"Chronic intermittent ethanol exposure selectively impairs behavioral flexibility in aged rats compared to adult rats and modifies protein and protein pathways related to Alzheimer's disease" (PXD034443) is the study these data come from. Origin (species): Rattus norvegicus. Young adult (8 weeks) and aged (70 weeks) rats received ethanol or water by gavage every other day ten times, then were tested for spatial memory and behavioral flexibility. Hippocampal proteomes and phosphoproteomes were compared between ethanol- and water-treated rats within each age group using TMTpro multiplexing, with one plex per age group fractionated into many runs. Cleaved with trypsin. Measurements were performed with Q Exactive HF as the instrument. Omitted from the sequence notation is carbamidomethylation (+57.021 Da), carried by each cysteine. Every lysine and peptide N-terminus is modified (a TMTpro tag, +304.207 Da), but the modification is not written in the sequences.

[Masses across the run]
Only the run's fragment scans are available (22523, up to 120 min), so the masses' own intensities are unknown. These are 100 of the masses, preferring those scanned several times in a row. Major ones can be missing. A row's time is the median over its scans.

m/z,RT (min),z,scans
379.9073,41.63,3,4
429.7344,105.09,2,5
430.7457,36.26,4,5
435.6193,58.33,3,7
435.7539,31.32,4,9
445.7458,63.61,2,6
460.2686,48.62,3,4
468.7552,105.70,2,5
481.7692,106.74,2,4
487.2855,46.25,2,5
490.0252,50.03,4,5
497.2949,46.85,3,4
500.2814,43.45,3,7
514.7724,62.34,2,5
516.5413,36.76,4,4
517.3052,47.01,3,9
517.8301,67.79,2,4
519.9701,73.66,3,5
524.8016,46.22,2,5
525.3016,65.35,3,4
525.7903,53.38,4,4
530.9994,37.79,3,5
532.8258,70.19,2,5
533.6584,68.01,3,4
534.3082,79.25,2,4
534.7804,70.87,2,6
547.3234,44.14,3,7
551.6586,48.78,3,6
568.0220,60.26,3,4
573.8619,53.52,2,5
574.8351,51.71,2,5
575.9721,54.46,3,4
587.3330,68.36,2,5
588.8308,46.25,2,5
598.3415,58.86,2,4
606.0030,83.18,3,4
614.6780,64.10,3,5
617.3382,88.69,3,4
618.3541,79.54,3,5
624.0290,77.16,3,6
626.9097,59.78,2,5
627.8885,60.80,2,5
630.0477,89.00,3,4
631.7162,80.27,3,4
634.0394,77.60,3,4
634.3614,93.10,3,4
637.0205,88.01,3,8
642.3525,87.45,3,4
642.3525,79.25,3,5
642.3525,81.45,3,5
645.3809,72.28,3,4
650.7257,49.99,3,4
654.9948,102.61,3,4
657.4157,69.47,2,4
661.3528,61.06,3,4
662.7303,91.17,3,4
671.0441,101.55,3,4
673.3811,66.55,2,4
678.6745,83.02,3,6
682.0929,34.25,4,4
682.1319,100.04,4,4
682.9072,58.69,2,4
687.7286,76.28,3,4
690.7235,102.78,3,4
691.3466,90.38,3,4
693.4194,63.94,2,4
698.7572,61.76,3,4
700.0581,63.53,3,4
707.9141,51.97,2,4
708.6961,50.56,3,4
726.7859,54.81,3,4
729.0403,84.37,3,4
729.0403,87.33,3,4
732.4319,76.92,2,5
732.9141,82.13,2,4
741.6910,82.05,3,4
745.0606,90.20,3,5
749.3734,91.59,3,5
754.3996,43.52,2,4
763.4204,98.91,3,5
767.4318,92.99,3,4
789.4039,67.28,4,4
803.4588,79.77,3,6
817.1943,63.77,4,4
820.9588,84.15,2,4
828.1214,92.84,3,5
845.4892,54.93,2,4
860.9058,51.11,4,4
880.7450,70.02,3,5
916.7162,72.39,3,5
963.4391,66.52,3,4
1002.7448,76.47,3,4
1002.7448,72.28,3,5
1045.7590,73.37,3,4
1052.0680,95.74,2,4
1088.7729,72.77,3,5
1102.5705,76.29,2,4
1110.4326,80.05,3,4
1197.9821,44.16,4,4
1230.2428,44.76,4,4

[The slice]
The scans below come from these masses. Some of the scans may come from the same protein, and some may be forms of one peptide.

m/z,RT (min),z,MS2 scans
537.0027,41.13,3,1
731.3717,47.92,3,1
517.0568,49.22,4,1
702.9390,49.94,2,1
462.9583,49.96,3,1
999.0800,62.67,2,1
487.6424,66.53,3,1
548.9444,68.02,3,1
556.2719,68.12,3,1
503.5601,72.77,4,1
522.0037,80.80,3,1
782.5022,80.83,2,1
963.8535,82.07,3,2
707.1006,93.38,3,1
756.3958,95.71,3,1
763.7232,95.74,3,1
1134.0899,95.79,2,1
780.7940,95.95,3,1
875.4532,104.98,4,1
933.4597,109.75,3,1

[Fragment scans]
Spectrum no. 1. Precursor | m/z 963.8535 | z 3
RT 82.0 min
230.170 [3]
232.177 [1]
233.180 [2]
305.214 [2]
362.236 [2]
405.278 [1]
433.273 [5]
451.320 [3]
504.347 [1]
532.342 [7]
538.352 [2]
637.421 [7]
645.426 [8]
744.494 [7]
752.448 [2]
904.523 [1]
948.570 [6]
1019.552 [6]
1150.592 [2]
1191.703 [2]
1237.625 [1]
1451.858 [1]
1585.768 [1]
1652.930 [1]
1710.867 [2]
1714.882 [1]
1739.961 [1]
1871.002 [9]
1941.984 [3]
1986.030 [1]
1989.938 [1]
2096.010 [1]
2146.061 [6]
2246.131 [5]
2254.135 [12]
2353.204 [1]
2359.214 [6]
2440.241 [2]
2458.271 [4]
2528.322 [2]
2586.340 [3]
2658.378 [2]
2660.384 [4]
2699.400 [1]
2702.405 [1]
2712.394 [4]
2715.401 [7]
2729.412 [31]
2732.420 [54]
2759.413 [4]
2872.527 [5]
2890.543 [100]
Proposed sequence: GAVLVCDMSSNFLSRPVDVSK
Est. probability: 99%
Interpreted peaks:
305.21 cleaved tag
362.24 b1
405.28 a2
433.27 b2
451.32 y1
504.35 a3
532.34 b3
538.35 y2
637.42 y3
645.43 b4
744.49 b5
752.45 y4
904.52 b6
948.57 y6
1019.55 b7
1150.59 b8
1191.70 y8
1237.63 b9
1451.86 y10
1585.77 b12
1652.93 y12
1739.96 y13
1871.00 y14
1941.98 b15
1986.03 y15
2146.06 y16
2440.24 y19-NH3
2528.32 y20

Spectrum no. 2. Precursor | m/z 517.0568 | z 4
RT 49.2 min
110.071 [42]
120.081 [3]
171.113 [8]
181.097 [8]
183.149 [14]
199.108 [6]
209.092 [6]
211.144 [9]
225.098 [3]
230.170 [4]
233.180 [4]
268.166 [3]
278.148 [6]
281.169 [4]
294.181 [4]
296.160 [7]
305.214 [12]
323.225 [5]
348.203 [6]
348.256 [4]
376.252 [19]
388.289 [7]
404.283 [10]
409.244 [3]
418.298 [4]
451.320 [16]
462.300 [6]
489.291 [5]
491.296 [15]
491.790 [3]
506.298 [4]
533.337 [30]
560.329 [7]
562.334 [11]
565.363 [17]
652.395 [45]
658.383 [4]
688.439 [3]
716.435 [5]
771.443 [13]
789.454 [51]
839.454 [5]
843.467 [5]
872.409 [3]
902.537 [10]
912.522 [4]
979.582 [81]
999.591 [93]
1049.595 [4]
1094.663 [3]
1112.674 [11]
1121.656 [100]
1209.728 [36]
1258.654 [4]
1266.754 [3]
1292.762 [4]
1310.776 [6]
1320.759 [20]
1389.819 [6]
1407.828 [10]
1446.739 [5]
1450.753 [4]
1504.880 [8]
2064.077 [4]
Proposed sequence: ANAPPTPLPLHSNK
Est. probability: 99%
Interpreted peaks:
110.07 imm H
171.11 int PT-CO
181.10 int PT-H2O
183.15 int PL-CO
199.11 int PT
211.14 int PL
225.10 int HS
278.15 int PPT-H2O
296.16 int PPT
305.21 cleaved tag
348.20 int PLH
348.26 a1
376.25 b1
409.24 int PTPL
451.32 y1
462.30 a2
491.30 y6-H2O++
491.79 y6-NH3++
506.30 int PPTPL
533.34 a3
565.36 y2
652.40 y3
658.38 b4
771.44 y4-H2O
789.45 y4
839.45 b6-NH3
902.54 y5
999.59 y6
1049.60 b8-NH3
1094.66 y7-H2O
1112.67 y7
1209.73 y8
1292.76 y9-H2O
1310.78 y9
1389.82 y10-H2O
1407.83 y10
1504.88 y11

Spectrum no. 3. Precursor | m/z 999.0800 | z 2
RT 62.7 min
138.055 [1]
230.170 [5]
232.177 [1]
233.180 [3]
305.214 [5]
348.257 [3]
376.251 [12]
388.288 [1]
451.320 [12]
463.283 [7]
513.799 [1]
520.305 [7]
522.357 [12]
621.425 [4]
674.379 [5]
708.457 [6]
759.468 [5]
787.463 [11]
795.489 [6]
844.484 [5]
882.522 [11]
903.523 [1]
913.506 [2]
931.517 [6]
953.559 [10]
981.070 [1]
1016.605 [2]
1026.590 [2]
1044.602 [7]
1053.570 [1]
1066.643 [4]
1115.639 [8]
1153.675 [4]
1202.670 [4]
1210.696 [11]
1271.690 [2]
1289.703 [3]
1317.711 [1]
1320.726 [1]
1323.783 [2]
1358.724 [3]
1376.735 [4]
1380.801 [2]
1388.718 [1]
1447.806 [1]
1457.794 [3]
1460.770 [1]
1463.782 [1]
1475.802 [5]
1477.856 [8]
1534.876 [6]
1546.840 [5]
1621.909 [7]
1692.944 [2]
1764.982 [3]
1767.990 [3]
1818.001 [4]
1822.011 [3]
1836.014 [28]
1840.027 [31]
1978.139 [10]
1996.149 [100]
Proposed sequence: ASGPGLGSLASSSVAK
Est. probability: 99%
Interpreted peaks:
305.21 cleaved tag
348.26 a1
376.25 b1
451.32 y1
463.28 b2
520.31 b3
522.36 y2
621.43 y3
674.38 b5
708.46 y4
759.47 a6
787.46 b6
795.49 y5
844.48 b7
882.52 y6
903.52 a8
913.51 b8-H2O
931.52 b8
953.56 y7
1016.61 a9
1026.59 b9-H2O
1044.60 b9
1066.64 y8
1115.64 b10
1153.68 y9
1202.67 b11
1210.70 y10
1271.69 b12-H2O
1289.70 b12
1323.78 y11
1358.72 b13-H2O
1376.74 b13
1380.80 y12
1447.81 a14
1457.79 b14-H2O
1475.80 b14
1477.86 y13
1534.88 y14
1546.84 b15
1621.91 y15

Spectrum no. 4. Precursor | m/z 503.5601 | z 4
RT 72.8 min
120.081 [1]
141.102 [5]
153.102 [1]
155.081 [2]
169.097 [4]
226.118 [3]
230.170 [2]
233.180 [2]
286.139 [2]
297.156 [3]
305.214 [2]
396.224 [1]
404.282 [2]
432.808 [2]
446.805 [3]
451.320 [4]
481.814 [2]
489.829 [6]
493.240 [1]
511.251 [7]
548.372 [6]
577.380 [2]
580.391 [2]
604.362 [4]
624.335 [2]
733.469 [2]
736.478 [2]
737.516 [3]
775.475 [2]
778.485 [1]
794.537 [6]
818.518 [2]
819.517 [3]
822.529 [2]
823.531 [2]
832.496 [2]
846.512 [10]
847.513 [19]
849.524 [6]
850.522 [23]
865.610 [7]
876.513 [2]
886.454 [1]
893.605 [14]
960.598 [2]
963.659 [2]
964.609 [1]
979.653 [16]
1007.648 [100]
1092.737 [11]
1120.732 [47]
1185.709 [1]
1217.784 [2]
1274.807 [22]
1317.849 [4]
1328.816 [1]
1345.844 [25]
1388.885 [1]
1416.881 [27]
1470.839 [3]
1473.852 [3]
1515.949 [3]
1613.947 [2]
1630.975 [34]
Proposed sequence: unidentified

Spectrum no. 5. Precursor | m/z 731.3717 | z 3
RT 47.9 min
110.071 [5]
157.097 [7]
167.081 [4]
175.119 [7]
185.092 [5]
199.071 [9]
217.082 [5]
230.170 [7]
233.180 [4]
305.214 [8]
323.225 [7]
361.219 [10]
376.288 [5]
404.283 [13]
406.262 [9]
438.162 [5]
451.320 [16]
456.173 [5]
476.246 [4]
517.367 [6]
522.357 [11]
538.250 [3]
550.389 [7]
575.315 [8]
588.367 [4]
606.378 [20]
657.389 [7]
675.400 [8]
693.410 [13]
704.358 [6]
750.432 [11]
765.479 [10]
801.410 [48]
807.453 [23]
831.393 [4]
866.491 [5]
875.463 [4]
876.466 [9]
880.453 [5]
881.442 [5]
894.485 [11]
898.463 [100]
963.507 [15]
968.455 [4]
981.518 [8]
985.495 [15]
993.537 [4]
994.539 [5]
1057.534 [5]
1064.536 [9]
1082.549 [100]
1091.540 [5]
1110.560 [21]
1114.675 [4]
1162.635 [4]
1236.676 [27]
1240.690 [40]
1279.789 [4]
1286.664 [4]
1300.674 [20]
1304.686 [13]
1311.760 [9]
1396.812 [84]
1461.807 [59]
Proposed sequence: TVTSGGSSEPSPPEVDVSR
Est. probability: 99%
Interpreted peaks:
157.10 int PS-CO
167.08 int PS-H2O
175.12 y1
185.09 int PS
199.07 int SE-H2O
217.08 int SE
305.21 cleaved tag
361.22 y3
406.26 b1
476.25 y4
538.25 int PPEVD
575.32 y5
588.37 b3-H2O
606.38 b3
675.40 b4-H2O
693.41 b4
704.36 y6
750.43 b5
801.41 y7
807.45 b6
866.49 a7
880.45 y8-H2O
881.44 y8-NH3
894.49 b7
898.46 y8
963.51 b8-H2O
981.52 b8
985.50 y9
1064.54 y10-H2O
1082.55 y10
1110.56 b9

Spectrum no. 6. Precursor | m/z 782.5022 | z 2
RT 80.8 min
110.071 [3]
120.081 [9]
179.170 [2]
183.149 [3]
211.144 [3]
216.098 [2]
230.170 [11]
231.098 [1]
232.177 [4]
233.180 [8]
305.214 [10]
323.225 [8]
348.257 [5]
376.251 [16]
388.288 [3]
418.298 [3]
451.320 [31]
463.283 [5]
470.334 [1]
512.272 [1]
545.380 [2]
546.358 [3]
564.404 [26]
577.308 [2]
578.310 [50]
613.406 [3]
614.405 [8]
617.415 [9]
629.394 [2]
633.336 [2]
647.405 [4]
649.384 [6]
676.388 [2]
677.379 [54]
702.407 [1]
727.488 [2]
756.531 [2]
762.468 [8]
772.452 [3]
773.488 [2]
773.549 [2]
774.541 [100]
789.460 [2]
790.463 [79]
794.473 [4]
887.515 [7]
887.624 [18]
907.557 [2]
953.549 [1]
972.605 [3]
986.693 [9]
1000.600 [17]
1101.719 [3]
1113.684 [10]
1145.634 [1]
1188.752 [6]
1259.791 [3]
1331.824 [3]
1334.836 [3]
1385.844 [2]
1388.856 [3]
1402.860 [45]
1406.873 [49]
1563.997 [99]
Proposed sequence: ASDVLPILK
Est. probability: 99%
Interpreted peaks:
183.15 int LP-CO
211.14 int LP
305.21 cleaved tag
348.26 a1
376.25 b1
451.32 y1
463.28 b2
564.40 y2
578.31 b3
649.38 a4
677.38 b4
756.53 y4-H2O
762.47 a5
772.45 b5-H2O
774.54 y4
790.46 b5
887.52 b6
887.62 y5
972.61 a7
986.69 y6
1000.60 b7
1101.72 y7
1113.68 b8
1188.75 y8
1564.00 precursor

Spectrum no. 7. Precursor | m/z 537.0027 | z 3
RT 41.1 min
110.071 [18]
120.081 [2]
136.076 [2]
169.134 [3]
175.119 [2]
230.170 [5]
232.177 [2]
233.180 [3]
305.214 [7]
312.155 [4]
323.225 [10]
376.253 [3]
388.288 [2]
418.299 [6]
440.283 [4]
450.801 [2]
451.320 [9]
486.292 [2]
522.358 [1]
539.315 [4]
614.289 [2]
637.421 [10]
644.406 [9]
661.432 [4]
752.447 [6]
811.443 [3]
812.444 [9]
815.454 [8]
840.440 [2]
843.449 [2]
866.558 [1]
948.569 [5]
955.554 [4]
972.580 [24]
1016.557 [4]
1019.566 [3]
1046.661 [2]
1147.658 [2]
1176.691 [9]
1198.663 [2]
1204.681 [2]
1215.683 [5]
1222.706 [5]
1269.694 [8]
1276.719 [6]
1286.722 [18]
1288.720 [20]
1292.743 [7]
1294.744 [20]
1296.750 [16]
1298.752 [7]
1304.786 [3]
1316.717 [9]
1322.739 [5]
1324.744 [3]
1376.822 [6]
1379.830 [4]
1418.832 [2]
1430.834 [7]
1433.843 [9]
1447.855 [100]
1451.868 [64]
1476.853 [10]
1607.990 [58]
Against scan 1, the neutral mass is about 1280.55 Da lighter. The peaks in common include scan 1's y1, y3, y4 and y6. Moved by the same mass: that scan's b15 to 661.43 (b3 here).
Proposed sequence: LSRPVDVSK
Est. probability: 80%
Runners-up: something else, probability 20%
Interpreted peaks:
305.21 cleaved tag
418.30 b1
451.32 y1
637.42 y3
644.41 b3-NH3
661.43 b3
752.45 y4
948.57 y6
955.55 b6-NH3
972.58 b6

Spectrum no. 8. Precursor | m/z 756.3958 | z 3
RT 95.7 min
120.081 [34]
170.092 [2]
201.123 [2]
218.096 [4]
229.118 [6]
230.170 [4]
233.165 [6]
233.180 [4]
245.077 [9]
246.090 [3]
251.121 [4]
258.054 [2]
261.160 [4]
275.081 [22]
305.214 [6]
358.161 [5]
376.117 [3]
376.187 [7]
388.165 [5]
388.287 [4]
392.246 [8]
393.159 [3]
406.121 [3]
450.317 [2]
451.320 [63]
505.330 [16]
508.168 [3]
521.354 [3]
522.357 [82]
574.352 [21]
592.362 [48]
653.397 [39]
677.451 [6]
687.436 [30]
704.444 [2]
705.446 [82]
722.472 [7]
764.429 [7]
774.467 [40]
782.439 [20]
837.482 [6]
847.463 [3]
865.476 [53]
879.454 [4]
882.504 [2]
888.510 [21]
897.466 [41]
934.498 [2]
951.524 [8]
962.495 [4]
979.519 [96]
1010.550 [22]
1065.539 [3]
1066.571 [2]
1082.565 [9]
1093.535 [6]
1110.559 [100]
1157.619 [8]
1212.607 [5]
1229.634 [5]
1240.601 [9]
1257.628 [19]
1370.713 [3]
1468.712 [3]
Proposed sequence: SLSLCNMFLDEMAK
Est. probability: 99%
Interpreted peaks:
120.08 imm F
201.12 int LS
218.10 int NM-CO
229.12 int LD
233.17 int FL-CO
245.08 int DE
246.09 int NM
261.16 int FL
275.08 int CN
305.21 cleaved tag
358.16 int LDE
376.12 int DEM
376.19 int FLD
388.17 int LCN
392.25 b1
393.16 int NMF
406.12 int CNM
451.32 y1
505.33 b2
522.36 y2
574.35 b3-H2O
592.36 b3
653.40 y3
677.45 a4
687.44 b4-H2O
705.45 b4
764.43 y4-H2O
782.44 y4
837.48 a5
847.46 b5-H2O
865.48 b5
879.45 y5-H2O
897.47 y5
951.52 a6
962.50 b6-NH3
979.52 b6
1010.55 y6
1082.57 a7
1093.54 b7-NH3
1110.56 b7
1157.62 y7
1229.63 a8
1240.60 b8-NH3
1257.63 b8
1370.71 b9
1468.71 b10-NH3

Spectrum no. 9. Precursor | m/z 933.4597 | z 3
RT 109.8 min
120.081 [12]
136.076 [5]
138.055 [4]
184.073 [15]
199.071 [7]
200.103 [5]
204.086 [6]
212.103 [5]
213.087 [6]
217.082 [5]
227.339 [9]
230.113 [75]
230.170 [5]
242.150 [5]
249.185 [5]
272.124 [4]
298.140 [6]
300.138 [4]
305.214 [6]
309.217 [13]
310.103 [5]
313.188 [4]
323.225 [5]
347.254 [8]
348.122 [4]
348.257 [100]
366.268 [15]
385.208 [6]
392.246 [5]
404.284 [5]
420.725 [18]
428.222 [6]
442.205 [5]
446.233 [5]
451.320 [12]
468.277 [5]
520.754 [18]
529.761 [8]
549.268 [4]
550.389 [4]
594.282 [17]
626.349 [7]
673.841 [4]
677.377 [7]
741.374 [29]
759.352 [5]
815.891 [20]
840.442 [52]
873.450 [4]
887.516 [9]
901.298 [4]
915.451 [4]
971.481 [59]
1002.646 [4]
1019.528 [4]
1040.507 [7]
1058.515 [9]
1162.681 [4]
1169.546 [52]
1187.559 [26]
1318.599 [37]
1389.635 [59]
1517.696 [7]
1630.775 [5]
Proposed sequence: YSADVMSEMAQIAEALLQAGANPN
Est. probability: 99%
Interpreted peaks:
136.08 imm Y
199.07 int SE-H2O
200.10 int AQ
212.10 y2-H2O
213.09 y2-NH3
217.08 int SE
230.11 y2
242.15 int QI
272.12 int AEA
305.21 cleaved tag
313.19 int AQI
348.12 int MSE
385.21 int IAEA
468.28 b1
626.35 b3
741.37 b4
840.44 b5
971.48 b6
1040.51 b7-H2O
1058.52 b7
1169.55 b8-H2O
1187.56 b8
1318.60 b9
1389.64 b10
1517.70 b11
1630.78 b12

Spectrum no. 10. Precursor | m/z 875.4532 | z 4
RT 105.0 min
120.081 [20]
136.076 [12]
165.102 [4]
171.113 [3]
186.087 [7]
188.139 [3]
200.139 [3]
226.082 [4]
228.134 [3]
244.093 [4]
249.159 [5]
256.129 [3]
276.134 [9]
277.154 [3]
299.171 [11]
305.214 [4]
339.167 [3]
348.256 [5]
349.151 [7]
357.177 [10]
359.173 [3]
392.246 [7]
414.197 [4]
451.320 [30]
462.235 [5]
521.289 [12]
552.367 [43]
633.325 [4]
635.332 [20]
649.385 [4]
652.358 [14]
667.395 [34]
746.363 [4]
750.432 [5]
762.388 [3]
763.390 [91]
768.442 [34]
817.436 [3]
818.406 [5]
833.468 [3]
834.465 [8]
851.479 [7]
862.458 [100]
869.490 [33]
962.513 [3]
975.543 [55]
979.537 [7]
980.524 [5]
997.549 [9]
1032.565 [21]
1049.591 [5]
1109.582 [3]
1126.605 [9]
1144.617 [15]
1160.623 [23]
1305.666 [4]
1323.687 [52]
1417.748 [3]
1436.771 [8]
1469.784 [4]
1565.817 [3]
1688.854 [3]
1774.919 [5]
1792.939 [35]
Proposed sequence: SENQVLGQYIENLMSASSVFQTTDTK
Est. probability: 99%
Interpreted peaks:
120.08 imm F
136.08 imm Y
171.11 int LG
186.09 int GQ
200.14 int QV-CO
226.08 int EN-H2O
228.13 int QV
244.09 int EN
249.16 int YI-CO
276.13 int FQ
277.15 int YI
299.17 int LGQ
305.21 cleaved tag
339.17 int IEN-H2O
349.15 int GQY
357.18 int IEN
359.17 int NLM
392.25 b1
451.32 y1
462.24 int LGQY
521.29 b2
552.37 y2
635.33 b3
649.39 y3-H2O
667.40 y3
746.36 b4-NH3
750.43 y4-H2O
763.39 b4
768.44 y4
834.47 a5
851.48 y5-H2O
862.46 b5
869.49 y5
975.54 b6
979.54 y6-H2O
980.52 y6-NH3
997.55 y6
1032.57 b7
1126.61 y7-H2O
1144.62 y7
1160.62 b8
1305.67 b9-H2O
1323.69 b9
1417.75 y10
1436.77 b10
1565.82 b11
1688.85 y13-H2O
1774.92 b13-H2O
1792.94 b13

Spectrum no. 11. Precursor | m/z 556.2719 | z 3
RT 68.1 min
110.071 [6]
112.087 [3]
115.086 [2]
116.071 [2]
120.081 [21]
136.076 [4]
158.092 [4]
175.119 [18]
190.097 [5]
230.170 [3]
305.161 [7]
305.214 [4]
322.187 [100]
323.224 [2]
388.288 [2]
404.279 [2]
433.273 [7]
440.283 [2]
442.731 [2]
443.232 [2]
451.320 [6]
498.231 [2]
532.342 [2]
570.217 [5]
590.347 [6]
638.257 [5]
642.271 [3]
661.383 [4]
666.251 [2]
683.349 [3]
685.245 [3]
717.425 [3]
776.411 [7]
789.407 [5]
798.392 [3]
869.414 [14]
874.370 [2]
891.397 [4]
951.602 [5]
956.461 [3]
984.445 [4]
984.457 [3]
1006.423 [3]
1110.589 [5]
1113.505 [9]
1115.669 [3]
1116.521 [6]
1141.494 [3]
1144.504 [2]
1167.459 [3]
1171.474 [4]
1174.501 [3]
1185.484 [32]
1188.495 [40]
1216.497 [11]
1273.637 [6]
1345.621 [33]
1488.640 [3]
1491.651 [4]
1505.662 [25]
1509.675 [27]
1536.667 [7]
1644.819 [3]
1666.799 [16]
Proposed sequence: QVEDGEVFDFR + a sodium ion in place of a proton (+21.982 Da) (site open)
Est. probability: 90%
Interpreted peaks:
112.09 imm R-NH3
120.08 imm F
158.09 y1-NH3
175.12 y1
305.16 y2-NH3
305.21 cleaved tag
322.19 y2
433.27 b1
532.34 b2
661.38 b3
683.35 y5
798.39 b4
869.41 y7
956.46 a6
984.46 b6
1006.42 y8
1345.62 b9
1666.80 precursor

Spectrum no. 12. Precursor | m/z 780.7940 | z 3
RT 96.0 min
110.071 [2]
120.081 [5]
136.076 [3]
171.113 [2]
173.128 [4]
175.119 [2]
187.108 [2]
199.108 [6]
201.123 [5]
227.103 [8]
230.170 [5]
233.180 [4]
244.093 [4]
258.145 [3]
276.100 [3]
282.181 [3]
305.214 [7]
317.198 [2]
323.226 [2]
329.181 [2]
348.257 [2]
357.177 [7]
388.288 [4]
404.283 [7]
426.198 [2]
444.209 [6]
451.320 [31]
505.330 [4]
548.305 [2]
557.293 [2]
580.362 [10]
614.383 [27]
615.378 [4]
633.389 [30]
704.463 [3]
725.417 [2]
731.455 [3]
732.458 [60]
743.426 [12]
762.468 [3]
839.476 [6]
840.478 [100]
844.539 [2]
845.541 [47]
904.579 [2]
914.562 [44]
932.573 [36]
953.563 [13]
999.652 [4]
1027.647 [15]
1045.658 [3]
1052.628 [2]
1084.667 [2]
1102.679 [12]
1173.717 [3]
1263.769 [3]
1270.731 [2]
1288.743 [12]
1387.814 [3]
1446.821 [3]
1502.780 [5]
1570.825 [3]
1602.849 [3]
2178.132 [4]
Proposed sequence: VTQVLSLGADVLPEYK
Est. probability: 99%
Interpreted peaks:
136.08 imm Y
171.11 int LG
173.13 int LS-CO
199.11 int PE-CO
201.12 int LS
227.10 int PE
244.09 int GAD
258.15 int SLG
305.21 cleaved tag
329.18 int TQV
357.18 int LGAD
404.28 b1
451.32 y1
505.33 b2
614.38 y2
615.38 b3-H2O
633.39 b3
704.46 a4
725.42 y3-H2O
732.46 b4
743.43 y3
840.48 y4
845.54 b5
904.58 a6
914.56 b6-H2O
932.57 b6
953.56 y5
1027.65 b7-H2O
1045.66 b7
1052.63 y6
1084.67 b8-H2O
1102.68 b8
1173.72 b9
1270.73 b10-H2O
1288.74 b10
1387.81 b11

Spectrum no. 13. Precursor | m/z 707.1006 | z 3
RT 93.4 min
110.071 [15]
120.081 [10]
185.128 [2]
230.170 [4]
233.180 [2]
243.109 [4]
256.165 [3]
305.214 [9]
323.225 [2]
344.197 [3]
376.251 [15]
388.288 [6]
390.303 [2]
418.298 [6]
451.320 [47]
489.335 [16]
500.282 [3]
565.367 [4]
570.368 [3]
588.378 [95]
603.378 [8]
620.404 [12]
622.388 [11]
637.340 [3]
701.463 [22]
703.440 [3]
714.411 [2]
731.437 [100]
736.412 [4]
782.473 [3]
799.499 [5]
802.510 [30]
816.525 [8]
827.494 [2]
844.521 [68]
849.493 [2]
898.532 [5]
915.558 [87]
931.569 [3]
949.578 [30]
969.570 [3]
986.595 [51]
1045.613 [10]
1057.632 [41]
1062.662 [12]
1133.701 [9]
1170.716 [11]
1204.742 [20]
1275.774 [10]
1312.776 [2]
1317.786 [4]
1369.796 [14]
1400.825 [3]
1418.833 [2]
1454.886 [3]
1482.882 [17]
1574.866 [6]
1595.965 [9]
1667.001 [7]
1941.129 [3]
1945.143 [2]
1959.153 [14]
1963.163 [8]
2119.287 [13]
Proposed sequence: AINQIAAALFTIHK
Est. probability: 99%
Interpreted peaks:
110.07 imm H
120.08 imm F
185.13 int IA
243.11 int NQ
256.17 int IAA
305.21 cleaved tag
376.25 b1
451.32 y1
489.34 b2
570.37 y2-H2O
588.38 y2
603.38 b3
701.46 y3
703.44 a4
714.41 b4-NH3
731.44 b4
802.51 y4
816.53 a5
827.49 b5-NH3
844.52 b5
898.53 b6-NH3
915.56 b6
931.57 y5-H2O
949.58 y5
969.57 b7-NH3
986.60 b7
1057.63 b8
1062.66 y6
1133.70 y7
1170.72 b9
1204.74 y8
1275.77 y9
1317.79 b10
1400.83 b11-H2O
1418.83 b11
2119.29 precursor

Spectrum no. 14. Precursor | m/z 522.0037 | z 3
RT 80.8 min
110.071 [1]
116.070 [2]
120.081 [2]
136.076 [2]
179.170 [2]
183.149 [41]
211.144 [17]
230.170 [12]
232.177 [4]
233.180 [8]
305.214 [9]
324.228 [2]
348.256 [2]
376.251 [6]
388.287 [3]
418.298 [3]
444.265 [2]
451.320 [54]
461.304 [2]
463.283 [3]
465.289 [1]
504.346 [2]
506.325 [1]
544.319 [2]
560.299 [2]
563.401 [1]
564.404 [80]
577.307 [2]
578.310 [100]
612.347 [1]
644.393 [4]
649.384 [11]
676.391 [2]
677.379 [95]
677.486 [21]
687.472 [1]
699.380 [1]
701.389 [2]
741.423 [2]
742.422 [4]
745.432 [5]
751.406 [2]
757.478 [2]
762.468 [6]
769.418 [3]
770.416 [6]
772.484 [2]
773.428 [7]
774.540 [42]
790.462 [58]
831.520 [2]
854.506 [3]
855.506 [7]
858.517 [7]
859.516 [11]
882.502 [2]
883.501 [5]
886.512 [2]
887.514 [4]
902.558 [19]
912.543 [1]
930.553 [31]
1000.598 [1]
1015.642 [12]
The same neutral mass as scan 6, at another charge and at about the same time. Recurring here: that scan's b3, b4, b5, b6, b7, y1, y2 and y4.
Proposed sequence: ASDVLPILK
Est. probability: 99%
Interpreted peaks:
183.15 int LP-CO
211.14 int LP
305.21 cleaved tag
324.23 int LPI
348.26 a1
376.25 b1
451.32 y1
463.28 b2
560.30 b3-H2O
564.40 y2
578.31 b3
649.38 a4
677.38 b4
677.49 y3
762.47 a5
774.54 y4
790.46 b5
859.52 a6
887.51 b6
1000.60 b7

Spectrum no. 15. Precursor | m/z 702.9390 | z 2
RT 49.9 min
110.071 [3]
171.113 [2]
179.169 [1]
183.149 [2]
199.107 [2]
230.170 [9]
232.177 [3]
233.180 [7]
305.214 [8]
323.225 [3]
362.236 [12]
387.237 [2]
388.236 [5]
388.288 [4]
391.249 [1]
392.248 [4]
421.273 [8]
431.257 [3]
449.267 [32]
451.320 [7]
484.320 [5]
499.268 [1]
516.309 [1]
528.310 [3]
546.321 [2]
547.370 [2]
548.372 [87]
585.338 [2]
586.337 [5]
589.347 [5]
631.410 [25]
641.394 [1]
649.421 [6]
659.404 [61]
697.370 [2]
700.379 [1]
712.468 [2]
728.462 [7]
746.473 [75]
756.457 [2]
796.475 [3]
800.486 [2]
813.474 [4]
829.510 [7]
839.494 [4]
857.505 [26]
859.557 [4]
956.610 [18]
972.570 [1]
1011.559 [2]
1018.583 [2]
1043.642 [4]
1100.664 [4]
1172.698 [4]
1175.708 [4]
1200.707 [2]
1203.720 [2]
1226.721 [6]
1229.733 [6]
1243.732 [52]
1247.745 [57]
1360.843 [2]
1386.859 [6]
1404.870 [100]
Proposed sequence: GSPLPTPK
Est. probability: 99%
Interpreted peaks:
171.11 int PT-CO
199.11 int PT
305.21 cleaved tag
362.24 b1
421.27 a2
431.26 b2-H2O
449.27 b2
451.32 y1
528.31 b3-H2O
546.32 b3
548.37 y2
631.41 y3-H2O
641.39 b4-H2O
649.42 y3
659.40 b4
728.46 y4-H2O
746.47 y4
756.46 b5
829.51 a6
839.49 b6-H2O
857.51 b6
859.56 y5
956.61 y6
1043.64 y7
1404.87 precursor

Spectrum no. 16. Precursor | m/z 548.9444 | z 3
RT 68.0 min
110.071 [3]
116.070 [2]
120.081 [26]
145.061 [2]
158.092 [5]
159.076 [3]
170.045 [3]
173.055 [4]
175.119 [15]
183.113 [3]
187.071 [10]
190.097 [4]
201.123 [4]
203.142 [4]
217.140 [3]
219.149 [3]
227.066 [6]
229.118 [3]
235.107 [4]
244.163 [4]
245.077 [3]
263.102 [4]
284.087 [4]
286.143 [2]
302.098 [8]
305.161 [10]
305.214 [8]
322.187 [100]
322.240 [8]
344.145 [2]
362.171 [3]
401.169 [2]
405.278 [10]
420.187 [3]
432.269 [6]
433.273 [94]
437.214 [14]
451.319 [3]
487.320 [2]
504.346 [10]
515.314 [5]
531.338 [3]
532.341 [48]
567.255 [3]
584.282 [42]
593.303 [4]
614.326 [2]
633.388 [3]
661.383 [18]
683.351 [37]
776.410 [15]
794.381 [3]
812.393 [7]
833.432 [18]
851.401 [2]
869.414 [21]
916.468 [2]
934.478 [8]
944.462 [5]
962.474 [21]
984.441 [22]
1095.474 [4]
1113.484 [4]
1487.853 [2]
Compared with scan 11, this peptide measures about 21.98 Da lighter. Recurring here: scan 11's b1, b2, b3, y1, y2, y5 and y7. Moved by the same mass: scan 11's b4 to 776.41, b6 to 962.47, y8 to 984.44.
Proposed sequence: QVEDGEVFDFR
Est. probability: 99%
Interpreted peaks:
120.08 imm F
145.06 int DG-CO
158.09 y1-NH3
159.08 int GE-CO
173.06 int DG
175.12 y1
187.07 int GE
201.12 int VE-CO
227.07 int ED-H2O
229.12 int VE
235.11 int FD-CO
245.08 int ED
263.10 int FD
284.09 int EDG-H2O
302.10 int EDG
305.16 y2-NH3
305.21 cleaved tag
322.19 y2
344.15 int VED
362.17 int VFD
401.17 int VEDG
405.28 a1
420.19 y3-NH3
433.27 b1
437.21 y3
504.35 a2
515.31 b2-NH3
532.34 b2
567.26 y4-NH3
584.28 y4
633.39 a3
661.38 b3
683.35 y5
776.41 b4
794.38 y6-H2O
812.39 y6
833.43 b5
851.40 y7-H2O
869.41 y7
934.48 a6
944.46 b6-H2O
962.47 b6
984.44 y8
1095.47 y9-H2O
1113.48 y9

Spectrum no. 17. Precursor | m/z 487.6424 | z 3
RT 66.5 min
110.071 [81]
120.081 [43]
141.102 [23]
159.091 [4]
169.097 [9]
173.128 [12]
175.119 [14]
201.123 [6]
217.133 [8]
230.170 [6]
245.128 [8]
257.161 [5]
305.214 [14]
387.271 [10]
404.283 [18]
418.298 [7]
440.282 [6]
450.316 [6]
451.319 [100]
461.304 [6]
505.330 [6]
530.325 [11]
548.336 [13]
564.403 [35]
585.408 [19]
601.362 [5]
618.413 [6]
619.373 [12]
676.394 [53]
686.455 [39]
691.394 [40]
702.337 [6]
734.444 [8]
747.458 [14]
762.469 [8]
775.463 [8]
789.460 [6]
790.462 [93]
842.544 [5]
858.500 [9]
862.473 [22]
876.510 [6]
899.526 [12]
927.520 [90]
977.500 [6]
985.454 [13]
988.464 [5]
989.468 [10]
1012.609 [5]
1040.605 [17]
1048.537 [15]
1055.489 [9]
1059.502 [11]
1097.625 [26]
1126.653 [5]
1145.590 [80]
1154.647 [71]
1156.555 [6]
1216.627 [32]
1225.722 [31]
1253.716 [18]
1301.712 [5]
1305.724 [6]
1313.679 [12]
Proposed sequence: VGSAGVTVVIVR
Est. probability: 99%
Interpreted peaks:
175.12 y1
257.16 y2-NH3
305.21 cleaved tag
387.27 y3
404.28 b1
461.30 b2
530.33 b3-H2O
548.34 b3
585.41 y5
601.36 b4-H2O
619.37 b4
676.39 b5
686.46 y6
775.46 b6
842.54 y8
858.50 b7-H2O
876.51 b7
1040.61 y11-NH3

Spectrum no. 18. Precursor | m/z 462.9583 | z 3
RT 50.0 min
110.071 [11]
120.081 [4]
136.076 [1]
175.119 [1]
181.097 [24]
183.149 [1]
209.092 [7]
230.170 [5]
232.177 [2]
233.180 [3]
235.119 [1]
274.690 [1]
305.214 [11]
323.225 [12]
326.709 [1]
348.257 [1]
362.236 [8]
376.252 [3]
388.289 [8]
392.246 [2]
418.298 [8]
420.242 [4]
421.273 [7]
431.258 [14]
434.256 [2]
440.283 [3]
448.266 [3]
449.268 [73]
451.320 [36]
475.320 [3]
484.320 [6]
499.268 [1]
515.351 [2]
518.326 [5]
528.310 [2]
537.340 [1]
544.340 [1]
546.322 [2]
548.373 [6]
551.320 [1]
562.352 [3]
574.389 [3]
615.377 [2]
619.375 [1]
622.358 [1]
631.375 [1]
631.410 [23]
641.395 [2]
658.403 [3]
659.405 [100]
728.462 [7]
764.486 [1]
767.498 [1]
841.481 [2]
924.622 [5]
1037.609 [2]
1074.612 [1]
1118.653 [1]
Compared with scan 15, this peptide measures about 18.01 Da lighter. Shared peaks include scan 15's b1, b2, b3, b4, y1 and y2. Shifted by that mass: scan 15's y3 to 631.41, y4 to 728.46.
Proposed sequence: GSPLPT[-18.0106]PK
Est. probability: 90%
Interpreted peaks:
181.10 int PT[-18.0106]
274.69 y2++
305.21 cleaved tag
362.24 b1
421.27 y5++
431.26 b2-H2O
449.27 b2
451.32 y1
518.33 a3
528.31 b3-H2O
546.32 b3
548.37 y2
631.41 y3
641.40 b4-H2O
659.41 b4
728.46 y4

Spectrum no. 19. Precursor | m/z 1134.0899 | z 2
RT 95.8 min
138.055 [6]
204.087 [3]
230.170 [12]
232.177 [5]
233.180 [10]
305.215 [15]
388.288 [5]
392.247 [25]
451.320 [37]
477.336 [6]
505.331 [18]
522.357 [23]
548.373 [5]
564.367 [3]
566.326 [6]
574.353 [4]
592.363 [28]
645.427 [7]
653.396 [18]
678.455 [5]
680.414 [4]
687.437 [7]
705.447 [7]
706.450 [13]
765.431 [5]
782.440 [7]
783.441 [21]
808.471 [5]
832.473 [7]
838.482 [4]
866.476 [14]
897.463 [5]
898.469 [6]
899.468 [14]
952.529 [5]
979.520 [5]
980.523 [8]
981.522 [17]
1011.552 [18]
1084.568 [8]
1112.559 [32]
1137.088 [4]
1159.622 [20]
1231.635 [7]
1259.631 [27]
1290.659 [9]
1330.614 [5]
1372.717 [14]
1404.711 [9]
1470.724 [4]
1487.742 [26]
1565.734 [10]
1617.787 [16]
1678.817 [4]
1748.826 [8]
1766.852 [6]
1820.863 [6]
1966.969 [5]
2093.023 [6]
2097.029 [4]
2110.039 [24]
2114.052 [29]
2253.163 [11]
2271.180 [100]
The same neutral mass as scan 8, in a different charge state and at about the same time. Shared peaks include that scan's b3, b4, b6, y1, y2, y3, y4 and y5.
Proposed sequence: SLSLCNMFLDEMAK
Est. probability: 99%
Interpreted peaks:
305.22 cleaved tag
392.25 b1
451.32 y1
477.34 a2
505.33 b2
522.36 y2
564.37 a3
574.35 b3-H2O
592.36 b3
653.40 y3
687.44 b4-H2O
705.45 b4
782.44 y4
897.46 y5
979.52 b6

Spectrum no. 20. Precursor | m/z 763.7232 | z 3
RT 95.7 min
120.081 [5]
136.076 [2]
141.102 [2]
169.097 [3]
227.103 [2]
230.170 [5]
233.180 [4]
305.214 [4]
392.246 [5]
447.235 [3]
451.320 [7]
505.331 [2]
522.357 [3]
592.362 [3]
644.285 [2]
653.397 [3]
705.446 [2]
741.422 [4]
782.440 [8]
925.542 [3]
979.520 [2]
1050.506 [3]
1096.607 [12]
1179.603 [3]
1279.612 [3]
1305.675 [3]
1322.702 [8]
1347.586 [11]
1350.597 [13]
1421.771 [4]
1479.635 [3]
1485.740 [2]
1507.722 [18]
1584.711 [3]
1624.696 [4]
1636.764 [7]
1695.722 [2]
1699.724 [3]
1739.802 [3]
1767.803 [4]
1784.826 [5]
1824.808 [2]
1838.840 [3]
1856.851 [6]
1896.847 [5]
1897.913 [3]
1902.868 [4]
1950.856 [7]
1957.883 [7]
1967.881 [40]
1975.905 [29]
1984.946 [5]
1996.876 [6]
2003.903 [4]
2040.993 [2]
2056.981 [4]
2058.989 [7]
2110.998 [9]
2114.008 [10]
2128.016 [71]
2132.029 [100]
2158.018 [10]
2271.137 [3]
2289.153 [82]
Proposed sequence: SLSLCNMFLDEMAK + a sodium ion in place of a proton (+21.982 Da) (site open)
Est. probability: 40%
Runners-up: something else, probability 60%
Interpreted peaks:
120.08 imm F
305.21 cleaved tag
392.25 b1
451.32 y1
505.33 b2
522.36 y2
592.36 b3
653.40 y3
705.45 b4
782.44 y4
979.52 b6
1179.60 y7
1507.72 b10
1584.71 y10
1636.76 b11
1739.80 a12
1767.80 b12
1784.83 y12
1838.84 b13
1897.91 y13
2289.15 precursor

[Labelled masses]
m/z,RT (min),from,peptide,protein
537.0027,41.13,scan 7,LSRPVDVSK (uncertain),"Psat1, if the peptide is right"
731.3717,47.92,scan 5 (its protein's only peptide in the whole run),TVTSGGSSEPSPPEVDVSR,Fbxo38 (rests on one peptide)
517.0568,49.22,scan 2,ANAPPTPLPLHSNK,Wipf2
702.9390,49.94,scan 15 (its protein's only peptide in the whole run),GSPLPTPK,Brsk2 (rests on one peptide)
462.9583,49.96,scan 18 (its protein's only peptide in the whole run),GSPLPT[-18.0106]PK,Brsk2 (rests on one peptide)
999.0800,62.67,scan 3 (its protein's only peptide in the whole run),ASGPGLGSLASSSVAK,Amer2 (rests on one peptide)
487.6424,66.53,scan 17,VGSAGVTVVIVR,Psat1
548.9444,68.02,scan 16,QVEDGEVFDFR,Nckap1
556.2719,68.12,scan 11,"QVEDGEVFDFR, carrying a sodium ion in place of a proton (+21.982 Da) at an undetermined site",Nckap1
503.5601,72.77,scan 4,unassigned,-
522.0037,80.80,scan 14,ASDVLPILK,Kalrn
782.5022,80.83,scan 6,ASDVLPILK,Kalrn
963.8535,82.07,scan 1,GAVLVCDMSSNFLSRPVDVSK,Psat1
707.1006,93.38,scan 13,AINQIAAALFTIHK,Nckap1
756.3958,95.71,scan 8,SLSLCNMFLDEMAK,Nckap1
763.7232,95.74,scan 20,SLSLCNMFLDEMAK + a sodium ion in place of a proton (+21.982 Da) (site open) (only a guess),"Nckap1, if the peptide is right"
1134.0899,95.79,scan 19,SLSLCNMFLDEMAK,Nckap1
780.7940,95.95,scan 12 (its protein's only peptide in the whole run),VTQVLSLGADVLPEYK,Kcnh2 (or a close relative) (rests on one peptide)
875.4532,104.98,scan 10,SENQVLGQYIENLMSASSVFQTTDTK,Scoc
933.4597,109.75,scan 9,YSADVMSEMAQIAEALLQAGANPN,Ankfy1

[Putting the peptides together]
- Scans 1 and 17: 2 peptides of Phosphoserine aminotransferase (Psat1, A0A0G2KAC0). These scans cover residues 170-190 and 202-213 of its 370 residues. Scan 7 may belong here too.
- Scans 8, 11, 13, 16 and 19: 3 peptides of Nck-associated protein 1 (Nckap1, P55161). These scans cover residues 474-484, 595-608 and 1035-1048 of its 1128 residues. Scan 20 may belong here too.